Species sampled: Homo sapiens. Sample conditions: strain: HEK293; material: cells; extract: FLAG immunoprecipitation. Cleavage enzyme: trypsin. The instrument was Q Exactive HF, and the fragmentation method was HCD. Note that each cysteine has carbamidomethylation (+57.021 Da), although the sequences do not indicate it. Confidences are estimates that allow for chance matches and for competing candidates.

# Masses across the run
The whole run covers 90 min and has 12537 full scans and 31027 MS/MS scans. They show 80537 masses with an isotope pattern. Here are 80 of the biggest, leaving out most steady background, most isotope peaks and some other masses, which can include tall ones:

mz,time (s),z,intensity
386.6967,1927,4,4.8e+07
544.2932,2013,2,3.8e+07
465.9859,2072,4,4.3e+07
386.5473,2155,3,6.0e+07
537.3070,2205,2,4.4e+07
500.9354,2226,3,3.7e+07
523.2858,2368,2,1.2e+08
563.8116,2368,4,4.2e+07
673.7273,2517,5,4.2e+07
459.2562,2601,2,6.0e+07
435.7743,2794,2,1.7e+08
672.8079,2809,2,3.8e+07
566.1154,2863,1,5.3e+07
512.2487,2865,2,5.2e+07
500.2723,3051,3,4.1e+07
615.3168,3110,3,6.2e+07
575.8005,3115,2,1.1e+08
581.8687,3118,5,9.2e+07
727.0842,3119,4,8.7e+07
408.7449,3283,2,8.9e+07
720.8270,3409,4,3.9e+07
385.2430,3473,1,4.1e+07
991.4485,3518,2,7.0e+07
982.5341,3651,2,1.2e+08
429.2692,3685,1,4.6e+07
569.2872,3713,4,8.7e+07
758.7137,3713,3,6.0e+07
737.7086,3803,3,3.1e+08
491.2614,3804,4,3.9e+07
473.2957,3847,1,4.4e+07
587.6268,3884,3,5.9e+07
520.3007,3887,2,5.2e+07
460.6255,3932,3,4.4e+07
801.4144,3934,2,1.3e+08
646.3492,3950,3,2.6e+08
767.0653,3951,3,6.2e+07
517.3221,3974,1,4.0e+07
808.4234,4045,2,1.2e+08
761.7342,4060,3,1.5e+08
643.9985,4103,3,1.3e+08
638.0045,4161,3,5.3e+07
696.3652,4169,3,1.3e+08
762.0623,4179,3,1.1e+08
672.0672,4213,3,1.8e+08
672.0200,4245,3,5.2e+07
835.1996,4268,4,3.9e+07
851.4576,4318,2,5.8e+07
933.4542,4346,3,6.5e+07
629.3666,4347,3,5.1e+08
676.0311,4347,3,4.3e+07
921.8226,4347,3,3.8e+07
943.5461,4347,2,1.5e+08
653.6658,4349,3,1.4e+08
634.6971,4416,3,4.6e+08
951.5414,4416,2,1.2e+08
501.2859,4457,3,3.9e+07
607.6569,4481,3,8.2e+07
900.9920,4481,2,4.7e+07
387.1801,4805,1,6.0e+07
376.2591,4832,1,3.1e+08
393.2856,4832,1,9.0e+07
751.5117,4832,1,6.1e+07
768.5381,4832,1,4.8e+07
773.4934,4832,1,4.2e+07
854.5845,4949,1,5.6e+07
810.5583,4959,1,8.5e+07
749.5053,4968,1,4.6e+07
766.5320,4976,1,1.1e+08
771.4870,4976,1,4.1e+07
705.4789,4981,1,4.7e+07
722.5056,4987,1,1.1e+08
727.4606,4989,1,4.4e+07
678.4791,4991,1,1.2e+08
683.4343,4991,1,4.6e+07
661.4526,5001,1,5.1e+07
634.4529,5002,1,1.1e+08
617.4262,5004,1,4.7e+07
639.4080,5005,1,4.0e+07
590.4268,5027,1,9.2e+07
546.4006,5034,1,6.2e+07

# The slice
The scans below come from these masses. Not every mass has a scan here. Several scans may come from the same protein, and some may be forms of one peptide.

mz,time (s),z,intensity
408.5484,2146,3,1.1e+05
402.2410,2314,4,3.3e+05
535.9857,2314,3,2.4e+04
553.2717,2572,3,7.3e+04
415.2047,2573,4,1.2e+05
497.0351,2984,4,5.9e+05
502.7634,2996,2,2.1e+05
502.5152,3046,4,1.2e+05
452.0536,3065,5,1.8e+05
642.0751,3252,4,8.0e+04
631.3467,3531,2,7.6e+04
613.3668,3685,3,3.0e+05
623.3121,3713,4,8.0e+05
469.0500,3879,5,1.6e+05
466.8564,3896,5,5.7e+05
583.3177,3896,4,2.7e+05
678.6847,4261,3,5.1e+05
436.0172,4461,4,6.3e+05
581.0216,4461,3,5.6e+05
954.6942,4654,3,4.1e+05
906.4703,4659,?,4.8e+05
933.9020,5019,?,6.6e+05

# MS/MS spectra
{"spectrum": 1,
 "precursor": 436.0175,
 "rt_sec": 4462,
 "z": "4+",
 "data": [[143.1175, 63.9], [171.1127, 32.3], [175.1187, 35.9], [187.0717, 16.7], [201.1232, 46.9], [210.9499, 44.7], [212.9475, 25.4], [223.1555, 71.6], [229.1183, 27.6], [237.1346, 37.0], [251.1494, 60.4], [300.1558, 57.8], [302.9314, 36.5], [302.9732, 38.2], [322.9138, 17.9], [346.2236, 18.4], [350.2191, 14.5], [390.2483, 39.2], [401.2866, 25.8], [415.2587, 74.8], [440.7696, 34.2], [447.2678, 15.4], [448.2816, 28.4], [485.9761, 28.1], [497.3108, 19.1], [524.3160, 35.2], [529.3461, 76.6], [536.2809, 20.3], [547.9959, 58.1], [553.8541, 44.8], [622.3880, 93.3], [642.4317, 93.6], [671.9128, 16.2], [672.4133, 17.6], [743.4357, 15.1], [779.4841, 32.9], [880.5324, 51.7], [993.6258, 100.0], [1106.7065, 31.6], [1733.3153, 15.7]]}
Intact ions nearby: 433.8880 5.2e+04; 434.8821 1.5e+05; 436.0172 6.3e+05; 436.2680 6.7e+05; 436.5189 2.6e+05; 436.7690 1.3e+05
Peak identities: 143.1175 = a_2; 171.1127 = b_2; 175.1187 = y_1; 187.0717 = int AD; 201.1232 = int DL-CO; 223.1555 = int HI-CO; 229.1183 = int DL; 237.1346 = int VH; 251.1494 = int HI; 300.1558 = int ADL; 350.2191 = int LVH; 390.2483 = y_6^2; 401.2866 = y_3; 415.2587 = y_10^3; 440.7696 = y_7^2; 448.2816 = y_11^3; 485.9761 = y_12^3; 497.3108 = y_8^2; 524.3160 = y_13^3; 529.3461 = y_4; 547.9959 = y_14^3; 553.8541 = y_9^2; 622.3880 = y_10^2; 642.4317 = y_5; 671.9128 = y_11^2; 672.4133 = y_11^2 iso1; 779.4841 = y_6; 880.5324 = y_7; 993.6258 = y_8; 1106.7065 = y_9
Proposed peptide: VADLVHILTHLQLLR
Assignment confidence: 0.99
Not ruled out: n/a

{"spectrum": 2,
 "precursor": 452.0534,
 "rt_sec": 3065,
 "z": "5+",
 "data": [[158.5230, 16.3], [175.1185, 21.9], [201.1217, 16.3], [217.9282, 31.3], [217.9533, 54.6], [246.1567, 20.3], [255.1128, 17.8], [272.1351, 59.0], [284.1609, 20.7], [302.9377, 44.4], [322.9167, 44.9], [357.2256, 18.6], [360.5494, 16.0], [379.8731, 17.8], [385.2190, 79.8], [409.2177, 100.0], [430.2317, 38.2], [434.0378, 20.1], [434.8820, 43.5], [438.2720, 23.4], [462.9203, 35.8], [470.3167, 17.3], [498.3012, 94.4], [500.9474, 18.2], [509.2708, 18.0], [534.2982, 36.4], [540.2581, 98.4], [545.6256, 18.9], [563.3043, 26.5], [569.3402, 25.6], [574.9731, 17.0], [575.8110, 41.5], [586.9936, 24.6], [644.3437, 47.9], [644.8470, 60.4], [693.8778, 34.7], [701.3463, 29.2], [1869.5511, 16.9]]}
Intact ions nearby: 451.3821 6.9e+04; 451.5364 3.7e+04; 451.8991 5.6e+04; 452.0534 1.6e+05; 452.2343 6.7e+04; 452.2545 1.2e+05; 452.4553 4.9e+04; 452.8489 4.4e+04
Peak identities: 175.1185 = y_1; 272.1351 = b_2; 357.2256 = a_3; 385.2190 = b_3; 462.9203 = y_11^3; 498.3012 = b_4; 534.2982 = y_13^3; 563.3043 = y_14^3; 569.3402 = b_5; 575.8110 = y_9^2; 586.9936 = y_15^3; 644.3437 = y_10^2; 644.8470 = y_10^2 iso1; 693.8778 = y_11^2
Proposed peptide: DRLLASTLVHSVKKEQEFR
Assignment confidence: 0.99
Not ruled out: n/a

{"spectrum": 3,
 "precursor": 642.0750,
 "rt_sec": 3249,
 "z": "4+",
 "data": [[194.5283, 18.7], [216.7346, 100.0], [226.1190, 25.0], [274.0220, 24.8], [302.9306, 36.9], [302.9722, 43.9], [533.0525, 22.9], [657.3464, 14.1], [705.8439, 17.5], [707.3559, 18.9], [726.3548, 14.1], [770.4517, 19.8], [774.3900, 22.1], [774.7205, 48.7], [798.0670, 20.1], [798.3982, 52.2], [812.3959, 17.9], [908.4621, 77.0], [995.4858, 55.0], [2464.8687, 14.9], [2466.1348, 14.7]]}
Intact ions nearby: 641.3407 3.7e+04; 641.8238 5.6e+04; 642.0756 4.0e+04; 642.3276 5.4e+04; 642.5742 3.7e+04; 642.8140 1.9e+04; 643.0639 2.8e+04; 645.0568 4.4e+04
Peak identities: 226.1190 = b_3-H2O; 657.3464 = y_5; 705.8439 = y_13^2; 774.3900 = y_22^3; 774.7205 = y_22^3 iso1; 798.0670 = y_23^3; 798.3982 = y_23^3 iso1; 908.4621 = y_8; 995.4858 = y_9
Proposed peptide: ATAPSVRGEDAVSEAKSPGPFFSTR with an M+1 precursor
Assignment confidence: 0.90
Not ruled out: n/a

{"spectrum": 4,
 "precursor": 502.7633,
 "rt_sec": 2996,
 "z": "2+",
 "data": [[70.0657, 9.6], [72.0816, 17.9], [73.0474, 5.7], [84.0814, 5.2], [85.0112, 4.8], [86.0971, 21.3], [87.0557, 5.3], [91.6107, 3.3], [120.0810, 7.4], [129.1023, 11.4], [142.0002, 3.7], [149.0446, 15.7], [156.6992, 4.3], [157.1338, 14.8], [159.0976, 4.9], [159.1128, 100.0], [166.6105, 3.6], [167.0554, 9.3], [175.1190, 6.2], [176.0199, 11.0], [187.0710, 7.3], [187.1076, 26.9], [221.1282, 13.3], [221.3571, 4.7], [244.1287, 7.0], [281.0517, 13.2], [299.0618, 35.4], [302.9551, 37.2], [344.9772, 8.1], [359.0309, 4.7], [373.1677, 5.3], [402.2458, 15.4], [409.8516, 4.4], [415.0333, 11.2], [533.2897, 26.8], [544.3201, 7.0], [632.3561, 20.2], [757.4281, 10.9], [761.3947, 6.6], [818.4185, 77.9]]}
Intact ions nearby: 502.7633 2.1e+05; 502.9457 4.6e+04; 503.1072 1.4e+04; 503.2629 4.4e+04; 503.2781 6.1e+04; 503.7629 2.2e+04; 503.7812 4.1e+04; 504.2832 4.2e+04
Peak identities: 72.0816 = immonium V; 86.0971 = immonium L/I; 159.1128 = a_2; 175.1190 = y_1; 187.0710 = int GE; 187.1076 = b_2; 244.1287 = b_3; 373.1677 = b_4; 402.2458 = y_4; 533.2897 = y_5; 632.3561 = y_6; 761.3947 = y_7; 818.4185 = y_8
Proposed peptide: SVGEVMGIGR
Assignment confidence: 0.99
Not ruled out: n/a

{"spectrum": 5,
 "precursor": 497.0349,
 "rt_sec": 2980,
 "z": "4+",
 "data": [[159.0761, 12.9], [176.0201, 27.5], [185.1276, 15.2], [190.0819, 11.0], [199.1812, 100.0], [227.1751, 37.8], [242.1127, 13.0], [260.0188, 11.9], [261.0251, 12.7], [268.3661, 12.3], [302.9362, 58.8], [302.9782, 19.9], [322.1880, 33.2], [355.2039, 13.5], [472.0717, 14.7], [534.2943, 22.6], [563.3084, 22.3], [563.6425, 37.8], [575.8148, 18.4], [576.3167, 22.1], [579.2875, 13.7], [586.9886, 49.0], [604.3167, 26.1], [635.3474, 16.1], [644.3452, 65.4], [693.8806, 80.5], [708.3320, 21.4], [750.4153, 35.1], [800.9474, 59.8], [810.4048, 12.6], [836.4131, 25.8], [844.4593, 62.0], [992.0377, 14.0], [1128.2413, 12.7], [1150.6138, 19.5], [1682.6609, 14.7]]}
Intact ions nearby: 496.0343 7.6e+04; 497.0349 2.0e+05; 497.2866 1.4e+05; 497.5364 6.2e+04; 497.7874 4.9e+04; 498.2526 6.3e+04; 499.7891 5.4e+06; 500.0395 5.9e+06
Compared with scan 2, the neutral mass is about 271.12 Da lighter. Recurring here: scan 2's y_9^2, y_10^2, y_11^2, y_13^3, y_14^3 and y_15^3. Shifted by that mass: scan 2's b_4 to 227.1751 (b_2 here).
Peak identities: 159.0761 = int AS; 185.1276 = int LA; 199.1812 = a_2; 227.1751 = b_2; 322.1880 = y_2; 355.2039 = y_8^3; 534.2943 = y_13^3; 563.3084 = y_14^3; 563.6425 = y_14^3 iso1; 575.8148 = y_9^2; 576.3167 = y_9^2 iso1; 579.2875 = y_4; 586.9886 = y_15^3; 635.3474 = y_10-H2O^2; 644.3452 = y_10^2; 693.8806 = y_11^2; 708.3320 = y_5; 750.4153 = y_12^2; 800.9474 = y_13^2; 844.4593 = y_14^2; 1150.6138 = y_9
Proposed peptide: LLASTLVHSVKKEQEFR
Assignment confidence: 0.99
Not ruled out: n/a

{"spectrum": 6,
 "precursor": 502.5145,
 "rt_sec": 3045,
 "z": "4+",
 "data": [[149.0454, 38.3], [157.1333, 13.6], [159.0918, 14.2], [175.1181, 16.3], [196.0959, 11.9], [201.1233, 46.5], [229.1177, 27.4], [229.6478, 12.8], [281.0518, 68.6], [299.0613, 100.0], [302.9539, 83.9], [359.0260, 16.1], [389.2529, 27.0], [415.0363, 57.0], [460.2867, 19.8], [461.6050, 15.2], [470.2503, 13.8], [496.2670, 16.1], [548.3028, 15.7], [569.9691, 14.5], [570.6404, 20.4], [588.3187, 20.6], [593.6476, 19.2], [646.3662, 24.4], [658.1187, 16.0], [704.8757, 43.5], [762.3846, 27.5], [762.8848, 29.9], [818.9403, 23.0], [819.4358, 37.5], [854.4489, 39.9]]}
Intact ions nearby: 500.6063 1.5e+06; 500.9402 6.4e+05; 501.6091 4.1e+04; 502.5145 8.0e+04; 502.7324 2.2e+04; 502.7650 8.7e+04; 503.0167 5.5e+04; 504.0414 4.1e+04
Peak identities: 159.0918 = immonium W; 175.1181 = y_1; 201.1233 = a_2; 229.1177 = b_2; 389.2529 = y_3; 460.2867 = y_4; 470.2503 = y_11^3; 569.9691 = y_14^3; 593.6476 = y_15^3; 646.3662 = y_5; 704.8757 = y_11^2; 762.3846 = y_12^2; 762.8848 = y_12^2 iso1; 854.4489 = y_14^2
Proposed peptide: VEAALDSRKNYNWAITR
Assignment confidence: 0.99
Not ruled out: n/a

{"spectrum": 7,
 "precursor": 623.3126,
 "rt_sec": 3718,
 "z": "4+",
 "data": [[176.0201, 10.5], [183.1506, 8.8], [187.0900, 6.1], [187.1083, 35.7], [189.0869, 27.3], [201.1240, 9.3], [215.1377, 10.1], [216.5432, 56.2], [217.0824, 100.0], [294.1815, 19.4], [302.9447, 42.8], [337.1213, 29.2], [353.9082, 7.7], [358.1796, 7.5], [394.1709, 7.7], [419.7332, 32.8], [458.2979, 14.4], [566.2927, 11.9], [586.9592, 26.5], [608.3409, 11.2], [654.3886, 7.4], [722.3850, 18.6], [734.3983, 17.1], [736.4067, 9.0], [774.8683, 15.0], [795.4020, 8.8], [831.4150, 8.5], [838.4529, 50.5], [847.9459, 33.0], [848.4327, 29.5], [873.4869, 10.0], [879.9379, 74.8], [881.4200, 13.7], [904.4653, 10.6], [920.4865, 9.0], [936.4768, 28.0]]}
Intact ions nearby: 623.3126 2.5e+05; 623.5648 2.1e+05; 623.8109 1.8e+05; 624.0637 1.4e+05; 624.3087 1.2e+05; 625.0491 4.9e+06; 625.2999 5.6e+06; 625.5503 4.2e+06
Peak identities: 189.0869 = b_2; 358.1796 = y_6-NH3^2; 586.9592 = y_16^3; 879.9379 = b_17^2; 936.4768 = b_18^2
Proposed peptide: STSTLEIQPSRASPTSDIESVER
Assignment confidence: 0.60
Not ruled out: n/a

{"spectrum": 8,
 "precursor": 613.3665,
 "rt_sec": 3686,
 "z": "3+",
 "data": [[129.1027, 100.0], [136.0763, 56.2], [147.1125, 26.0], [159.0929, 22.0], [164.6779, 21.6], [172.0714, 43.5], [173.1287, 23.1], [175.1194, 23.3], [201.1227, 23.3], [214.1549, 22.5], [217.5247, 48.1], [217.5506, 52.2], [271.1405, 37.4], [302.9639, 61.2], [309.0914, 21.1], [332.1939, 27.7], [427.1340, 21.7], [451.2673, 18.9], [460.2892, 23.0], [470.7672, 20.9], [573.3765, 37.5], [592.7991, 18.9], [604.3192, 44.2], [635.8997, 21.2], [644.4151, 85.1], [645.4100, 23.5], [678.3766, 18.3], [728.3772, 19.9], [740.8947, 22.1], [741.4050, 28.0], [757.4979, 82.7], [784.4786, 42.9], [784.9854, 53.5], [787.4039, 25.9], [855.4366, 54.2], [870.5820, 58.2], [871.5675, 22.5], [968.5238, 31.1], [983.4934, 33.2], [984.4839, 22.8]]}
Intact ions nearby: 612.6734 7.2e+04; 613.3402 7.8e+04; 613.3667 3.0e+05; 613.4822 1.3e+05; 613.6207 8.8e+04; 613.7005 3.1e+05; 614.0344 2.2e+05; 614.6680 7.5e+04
Peak identities: 129.1027 = y_1-H2O; 147.1125 = y_1; 172.0714 = b_2; 271.1405 = b_3; 332.1939 = y_3; 460.2892 = y_4; 573.3765 = y_5; 644.4151 = y_6; 757.4979 = y_7; 784.4786 = y_15^2; 784.9854 = y_15^2 iso1; 855.4366 = b_9; 870.5820 = y_8; 968.5238 = b_10
Proposed peptide: NGVGKVGDQILLAIKGQK
Assignment confidence: 0.99
Not ruled out: n/a

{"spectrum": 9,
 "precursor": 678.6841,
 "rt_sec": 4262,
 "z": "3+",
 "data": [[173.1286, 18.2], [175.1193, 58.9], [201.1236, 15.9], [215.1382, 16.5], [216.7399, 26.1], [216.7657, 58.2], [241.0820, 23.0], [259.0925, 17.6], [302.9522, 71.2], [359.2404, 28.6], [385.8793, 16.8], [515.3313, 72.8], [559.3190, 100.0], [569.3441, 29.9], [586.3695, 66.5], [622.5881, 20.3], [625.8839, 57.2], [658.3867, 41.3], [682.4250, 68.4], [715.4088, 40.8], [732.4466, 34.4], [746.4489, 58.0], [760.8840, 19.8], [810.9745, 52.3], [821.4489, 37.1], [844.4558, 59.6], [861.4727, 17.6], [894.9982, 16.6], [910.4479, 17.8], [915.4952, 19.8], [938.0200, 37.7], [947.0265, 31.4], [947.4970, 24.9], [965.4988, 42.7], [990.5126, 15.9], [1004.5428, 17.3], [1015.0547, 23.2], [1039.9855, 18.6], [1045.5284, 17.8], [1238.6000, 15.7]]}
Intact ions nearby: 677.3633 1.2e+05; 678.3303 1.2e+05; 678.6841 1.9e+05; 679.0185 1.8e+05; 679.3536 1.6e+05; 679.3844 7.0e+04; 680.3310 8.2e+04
Peak identities: 175.1193 = y_1; 359.2404 = y_3; 515.3313 = y_5; 569.3441 = y_6-NH3; 586.3695 = y_6; 715.4088 = y_7; 844.4558 = y_8; 861.4727 = b_7; 915.4952 = y_9; 990.5126 = b_8
Proposed peptide: YLKDLVEEEAEEAGVALR
Assignment confidence: 0.99
Not ruled out: n/a

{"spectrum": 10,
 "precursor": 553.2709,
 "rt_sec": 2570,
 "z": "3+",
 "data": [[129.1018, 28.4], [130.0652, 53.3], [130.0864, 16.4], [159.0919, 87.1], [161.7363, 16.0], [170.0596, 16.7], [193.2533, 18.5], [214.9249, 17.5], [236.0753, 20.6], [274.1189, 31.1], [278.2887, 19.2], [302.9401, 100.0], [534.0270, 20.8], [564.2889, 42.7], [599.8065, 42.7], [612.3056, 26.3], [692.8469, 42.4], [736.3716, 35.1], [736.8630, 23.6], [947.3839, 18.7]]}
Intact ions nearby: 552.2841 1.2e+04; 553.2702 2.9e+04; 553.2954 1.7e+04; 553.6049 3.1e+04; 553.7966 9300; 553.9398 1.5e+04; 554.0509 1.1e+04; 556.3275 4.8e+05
Peak identities: 129.1018 = y_1-H2O; 130.0864 = y_1-NH3; 159.0919 = immonium W; 274.1189 = b_2; 564.2889 = y_11^2; 599.8065 = y_12^2; 612.3056 = y_6; 692.8469 = y_13^2
Proposed peptide: WSWAGALHHSSPGHK
Assignment confidence: 0.90
Not ruled out: n/a

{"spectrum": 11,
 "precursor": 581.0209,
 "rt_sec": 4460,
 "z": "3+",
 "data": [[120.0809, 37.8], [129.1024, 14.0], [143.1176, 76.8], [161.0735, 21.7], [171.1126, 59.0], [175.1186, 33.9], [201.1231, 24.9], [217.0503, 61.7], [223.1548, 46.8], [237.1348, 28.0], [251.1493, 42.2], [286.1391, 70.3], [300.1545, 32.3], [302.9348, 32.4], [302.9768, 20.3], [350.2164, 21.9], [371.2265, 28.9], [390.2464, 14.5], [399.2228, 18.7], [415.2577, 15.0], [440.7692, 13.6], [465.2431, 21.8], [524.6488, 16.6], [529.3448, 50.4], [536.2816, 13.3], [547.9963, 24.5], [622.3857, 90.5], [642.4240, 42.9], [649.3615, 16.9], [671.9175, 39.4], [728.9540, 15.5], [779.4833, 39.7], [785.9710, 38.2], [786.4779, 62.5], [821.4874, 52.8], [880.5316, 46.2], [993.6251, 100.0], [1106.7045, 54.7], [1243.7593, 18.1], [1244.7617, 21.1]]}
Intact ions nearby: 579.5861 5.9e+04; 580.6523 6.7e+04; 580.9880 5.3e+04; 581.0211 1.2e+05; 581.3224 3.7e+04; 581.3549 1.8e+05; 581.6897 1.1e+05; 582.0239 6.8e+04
The same neutral mass as scan 1, in a different charge state and at about the same time. Recurring here: scan 1's y_6^2, y_7, y_7^2, y_8, y_9, y_10^2, y_11^2 and y_14^3.
Peak identities: 143.1176 = a_2; 171.1126 = b_2; 175.1186 = y_1; 223.1548 = int HI-CO; 237.1348 = int VH; 251.1493 = int HI; 286.1391 = b_3; 300.1545 = int ADL; 350.2164 = int LVH; 371.2265 = a_4; 390.2464 = y_6^2; 399.2228 = b_4; 440.7692 = y_7^2; 465.2431 = int DLVH; 529.3448 = y_4; 547.9963 = y_14^3; 622.3857 = y_10^2; 642.4240 = y_5; 671.9175 = y_11^2; 779.4833 = y_6; 785.9710 = y_13^2; 786.4779 = y_13^2 iso1; 821.4874 = y_14^2; 880.5316 = y_7; 993.6251 = y_8; 1106.7045 = y_9; 1243.7593 = y_10; 1244.7617 = y_10 iso1
Proposed peptide: VADLVHILTHLQLLR
Assignment confidence: 0.99
Not ruled out: n/a

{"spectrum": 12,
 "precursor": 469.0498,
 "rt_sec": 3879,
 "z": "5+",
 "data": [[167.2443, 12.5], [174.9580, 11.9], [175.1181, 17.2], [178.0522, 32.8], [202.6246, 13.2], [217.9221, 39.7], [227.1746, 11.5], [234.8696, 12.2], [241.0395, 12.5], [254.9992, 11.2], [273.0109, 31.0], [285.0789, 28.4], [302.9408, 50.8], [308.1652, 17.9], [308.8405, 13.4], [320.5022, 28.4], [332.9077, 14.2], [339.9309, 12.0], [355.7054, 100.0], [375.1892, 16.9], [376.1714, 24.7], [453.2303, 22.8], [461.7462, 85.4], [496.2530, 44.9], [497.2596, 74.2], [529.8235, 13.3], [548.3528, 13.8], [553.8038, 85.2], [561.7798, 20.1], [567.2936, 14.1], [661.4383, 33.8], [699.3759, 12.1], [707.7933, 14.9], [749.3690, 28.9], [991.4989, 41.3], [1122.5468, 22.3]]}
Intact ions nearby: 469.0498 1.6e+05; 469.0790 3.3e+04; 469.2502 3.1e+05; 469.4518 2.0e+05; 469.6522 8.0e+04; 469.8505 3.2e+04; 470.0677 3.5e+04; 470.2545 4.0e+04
Peak identities: 175.1181 = y_1; 227.1746 = int LL; 308.1652 = y_7^3; 355.7054 = y_5^2; 375.1892 = b_6^2; 376.1714 = b_3; 453.2303 = y_7-NH3^2; 461.7462 = y_7^2; 496.2530 = b_8^2; 497.2596 = y_8^2; 553.8038 = y_9^2; 561.7798 = b_9^2; 749.3690 = b_6; 991.4989 = b_8; 1122.5468 = b_9
Proposed peptide: THHPYLLEMLLAPDIRHER
Assignment confidence: 0.99
Not ruled out: n/a

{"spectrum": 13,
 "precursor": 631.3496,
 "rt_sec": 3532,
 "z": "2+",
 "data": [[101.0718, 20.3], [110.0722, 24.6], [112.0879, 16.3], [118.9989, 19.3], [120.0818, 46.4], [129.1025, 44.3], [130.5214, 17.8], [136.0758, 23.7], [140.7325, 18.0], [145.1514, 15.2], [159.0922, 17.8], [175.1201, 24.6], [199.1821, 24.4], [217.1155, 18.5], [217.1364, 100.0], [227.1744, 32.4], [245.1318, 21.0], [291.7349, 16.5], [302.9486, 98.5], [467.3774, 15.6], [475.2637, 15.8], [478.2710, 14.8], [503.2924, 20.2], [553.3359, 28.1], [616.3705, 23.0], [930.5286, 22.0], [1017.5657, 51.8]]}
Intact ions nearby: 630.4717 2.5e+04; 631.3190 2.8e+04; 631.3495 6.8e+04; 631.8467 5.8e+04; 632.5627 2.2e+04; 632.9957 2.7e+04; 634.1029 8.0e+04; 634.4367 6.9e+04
Peak identities: 101.0718 = immonium Q; 112.0879 = immonium R-NH3; 175.1201 = y_1; 217.1364 = a_2; 245.1318 = b_2; 503.2924 = y_4; 616.3705 = y_5; 930.5286 = y_8; 1017.5657 = y_9
Proposed peptide: MISSQVISQLR
Assignment confidence: 0.95
Not ruled out: n/a

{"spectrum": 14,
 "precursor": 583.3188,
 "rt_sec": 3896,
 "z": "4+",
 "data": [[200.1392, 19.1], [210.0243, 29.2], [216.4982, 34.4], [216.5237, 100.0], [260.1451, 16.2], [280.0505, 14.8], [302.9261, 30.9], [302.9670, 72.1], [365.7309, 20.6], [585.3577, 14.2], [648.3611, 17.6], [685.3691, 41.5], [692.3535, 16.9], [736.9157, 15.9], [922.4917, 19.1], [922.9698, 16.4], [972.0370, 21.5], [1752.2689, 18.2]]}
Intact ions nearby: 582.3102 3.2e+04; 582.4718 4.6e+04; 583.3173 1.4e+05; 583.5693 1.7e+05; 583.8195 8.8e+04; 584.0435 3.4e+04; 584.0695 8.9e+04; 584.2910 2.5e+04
Peak identities: 260.1451 = b_2; 365.7309 = y_6^2; 648.3611 = y_16^3; 736.9157 = y_12^2; 922.4917 = y_15^2; 972.0370 = y_16^2
Proposed peptide: MKQVEELYHSLLELGEKRK
Assignment confidence: 0.90
Not ruled out: n/a

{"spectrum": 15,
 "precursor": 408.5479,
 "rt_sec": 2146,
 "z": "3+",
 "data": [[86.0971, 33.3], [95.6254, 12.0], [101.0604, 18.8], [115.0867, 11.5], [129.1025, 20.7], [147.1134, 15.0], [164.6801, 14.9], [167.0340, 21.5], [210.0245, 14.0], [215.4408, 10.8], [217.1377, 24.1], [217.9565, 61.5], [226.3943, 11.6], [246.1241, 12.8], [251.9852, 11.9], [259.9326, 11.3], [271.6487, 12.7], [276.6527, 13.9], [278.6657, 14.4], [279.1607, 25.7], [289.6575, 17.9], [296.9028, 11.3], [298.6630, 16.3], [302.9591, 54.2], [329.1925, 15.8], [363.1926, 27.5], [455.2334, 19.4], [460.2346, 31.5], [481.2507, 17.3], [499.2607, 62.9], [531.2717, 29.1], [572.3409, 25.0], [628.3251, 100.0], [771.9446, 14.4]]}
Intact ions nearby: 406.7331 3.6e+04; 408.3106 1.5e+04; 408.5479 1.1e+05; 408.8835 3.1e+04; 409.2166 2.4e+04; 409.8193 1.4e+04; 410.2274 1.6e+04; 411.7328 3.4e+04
Peak identities: 289.6575 = b_6-H2O^2; 298.6630 = b_6^2; 329.1925 = y_3; 363.1926 = y_7^2; 460.2346 = y_4; 481.2507 = b_5-H2O; 499.2607 = b_5; 531.2717 = y_5; 628.3251 = y_6
Proposed peptide: SRGPTPPAMGPR
Assignment confidence: 0.90
Not ruled out: n/a

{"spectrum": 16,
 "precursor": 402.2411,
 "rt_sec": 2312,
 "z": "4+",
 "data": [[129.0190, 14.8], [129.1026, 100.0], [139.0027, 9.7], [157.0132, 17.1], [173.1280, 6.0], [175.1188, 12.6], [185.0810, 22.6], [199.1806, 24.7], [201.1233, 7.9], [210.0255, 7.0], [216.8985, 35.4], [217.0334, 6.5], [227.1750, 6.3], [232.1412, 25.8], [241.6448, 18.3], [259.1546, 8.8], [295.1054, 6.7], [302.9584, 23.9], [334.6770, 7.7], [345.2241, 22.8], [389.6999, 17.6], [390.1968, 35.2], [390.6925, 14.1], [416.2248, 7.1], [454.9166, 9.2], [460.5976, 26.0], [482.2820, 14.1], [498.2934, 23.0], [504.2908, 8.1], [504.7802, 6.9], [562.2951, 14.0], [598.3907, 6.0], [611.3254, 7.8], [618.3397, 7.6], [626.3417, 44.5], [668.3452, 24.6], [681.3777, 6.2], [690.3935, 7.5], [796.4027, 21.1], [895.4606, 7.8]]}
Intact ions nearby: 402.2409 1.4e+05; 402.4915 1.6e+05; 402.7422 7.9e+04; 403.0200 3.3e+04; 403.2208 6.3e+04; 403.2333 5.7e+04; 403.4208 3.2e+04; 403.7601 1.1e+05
Peak identities: 175.1188 = y_1; 199.1806 = a_2; 227.1750 = b_2; 232.1412 = y_2; 241.6448 = y_4^2; 334.6770 = y_6^2; 345.2241 = y_3; 389.6999 = y_7-H2O^2; 390.1968 = y_7-NH3^2; 460.5976 = y_12^3; 482.2820 = y_4; 498.2934 = y_13^3; 504.7802 = y_9^2; 562.2951 = y_10^2; 598.3907 = b_5; 611.3254 = y_5; 626.3417 = y_11^2; 668.3452 = y_6; 690.3935 = y_12^2; 796.4027 = y_7
Proposed peptide: ILKKDLVQGEHLGR
Assignment confidence: 0.99
Not ruled out: n/a

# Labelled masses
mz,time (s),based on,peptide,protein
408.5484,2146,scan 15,SRGPTPPAMGPR,MAP7D1
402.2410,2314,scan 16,ILKKDLVQGEHLGR,JAK1
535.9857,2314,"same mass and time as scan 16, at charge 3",ILKKDLVQGEHLGR,JAK1
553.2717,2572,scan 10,WSWAGALHHSSPGHK,MAP7D1
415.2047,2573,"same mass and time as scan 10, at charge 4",WSWAGALHHSSPGHK,MAP7D1
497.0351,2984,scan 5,LLASTLVHSVKKEQEFR,BCLAF1
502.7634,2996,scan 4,SVGEVMGIGR,CAD
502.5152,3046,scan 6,VEAALDSRKNYNWAITR,MRPS26
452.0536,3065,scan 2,DRLLASTLVHSVKKEQEFR,BCLAF1
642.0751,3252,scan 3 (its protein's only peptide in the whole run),ATAPSVRGEDAVSEAKSPGPFFSTR with an M+1 precursor,RTEL1 (rests on one peptide)
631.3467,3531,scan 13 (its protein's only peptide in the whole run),MISSQVISQLR,DYNC2H1 (rests on one peptide)
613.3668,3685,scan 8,NGVGKVGDQILLAIKGQK,MRPL14
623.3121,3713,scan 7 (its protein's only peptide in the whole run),STSTLEIQPSRASPTSDIESVER (uncertain),"DCAF5, if the peptide is right (rests on one peptide)"
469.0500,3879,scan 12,THHPYLLEMLLAPDIRHER,NUFIP1
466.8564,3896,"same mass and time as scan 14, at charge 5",MKQVEELYHSLLELGEKRK,SPTAN1
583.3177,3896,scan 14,MKQVEELYHSLLELGEKRK,SPTAN1
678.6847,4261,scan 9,YLKDLVEEEAEEAGVALR,IRAK1
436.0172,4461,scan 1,VADLVHILTHLQLLR,IRAK1
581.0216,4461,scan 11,VADLVHILTHLQLLR,IRAK1
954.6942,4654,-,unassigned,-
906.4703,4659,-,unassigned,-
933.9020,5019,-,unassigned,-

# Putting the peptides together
- Scans 1, 9 and 11: 2 peptides of Interleukin-1 receptor-associated kinase 1 (IRAK1, P51617). These scans cover residues 80-94 and 433-450 of its 712 residues.
- Scans 2 and 5: 2 peptides of Bcl-2-associated transcription factor 1 (BCLAF1, Q9NYF8). These scans cover residues 568-586 of its 920 residues.
- Scans 10 and 15: 2 peptides of MAP7 domain-containing protein 1 (MAP7D1, Q3KQU3). These scans cover residues 93-104 and 231-245 of its 841 residues.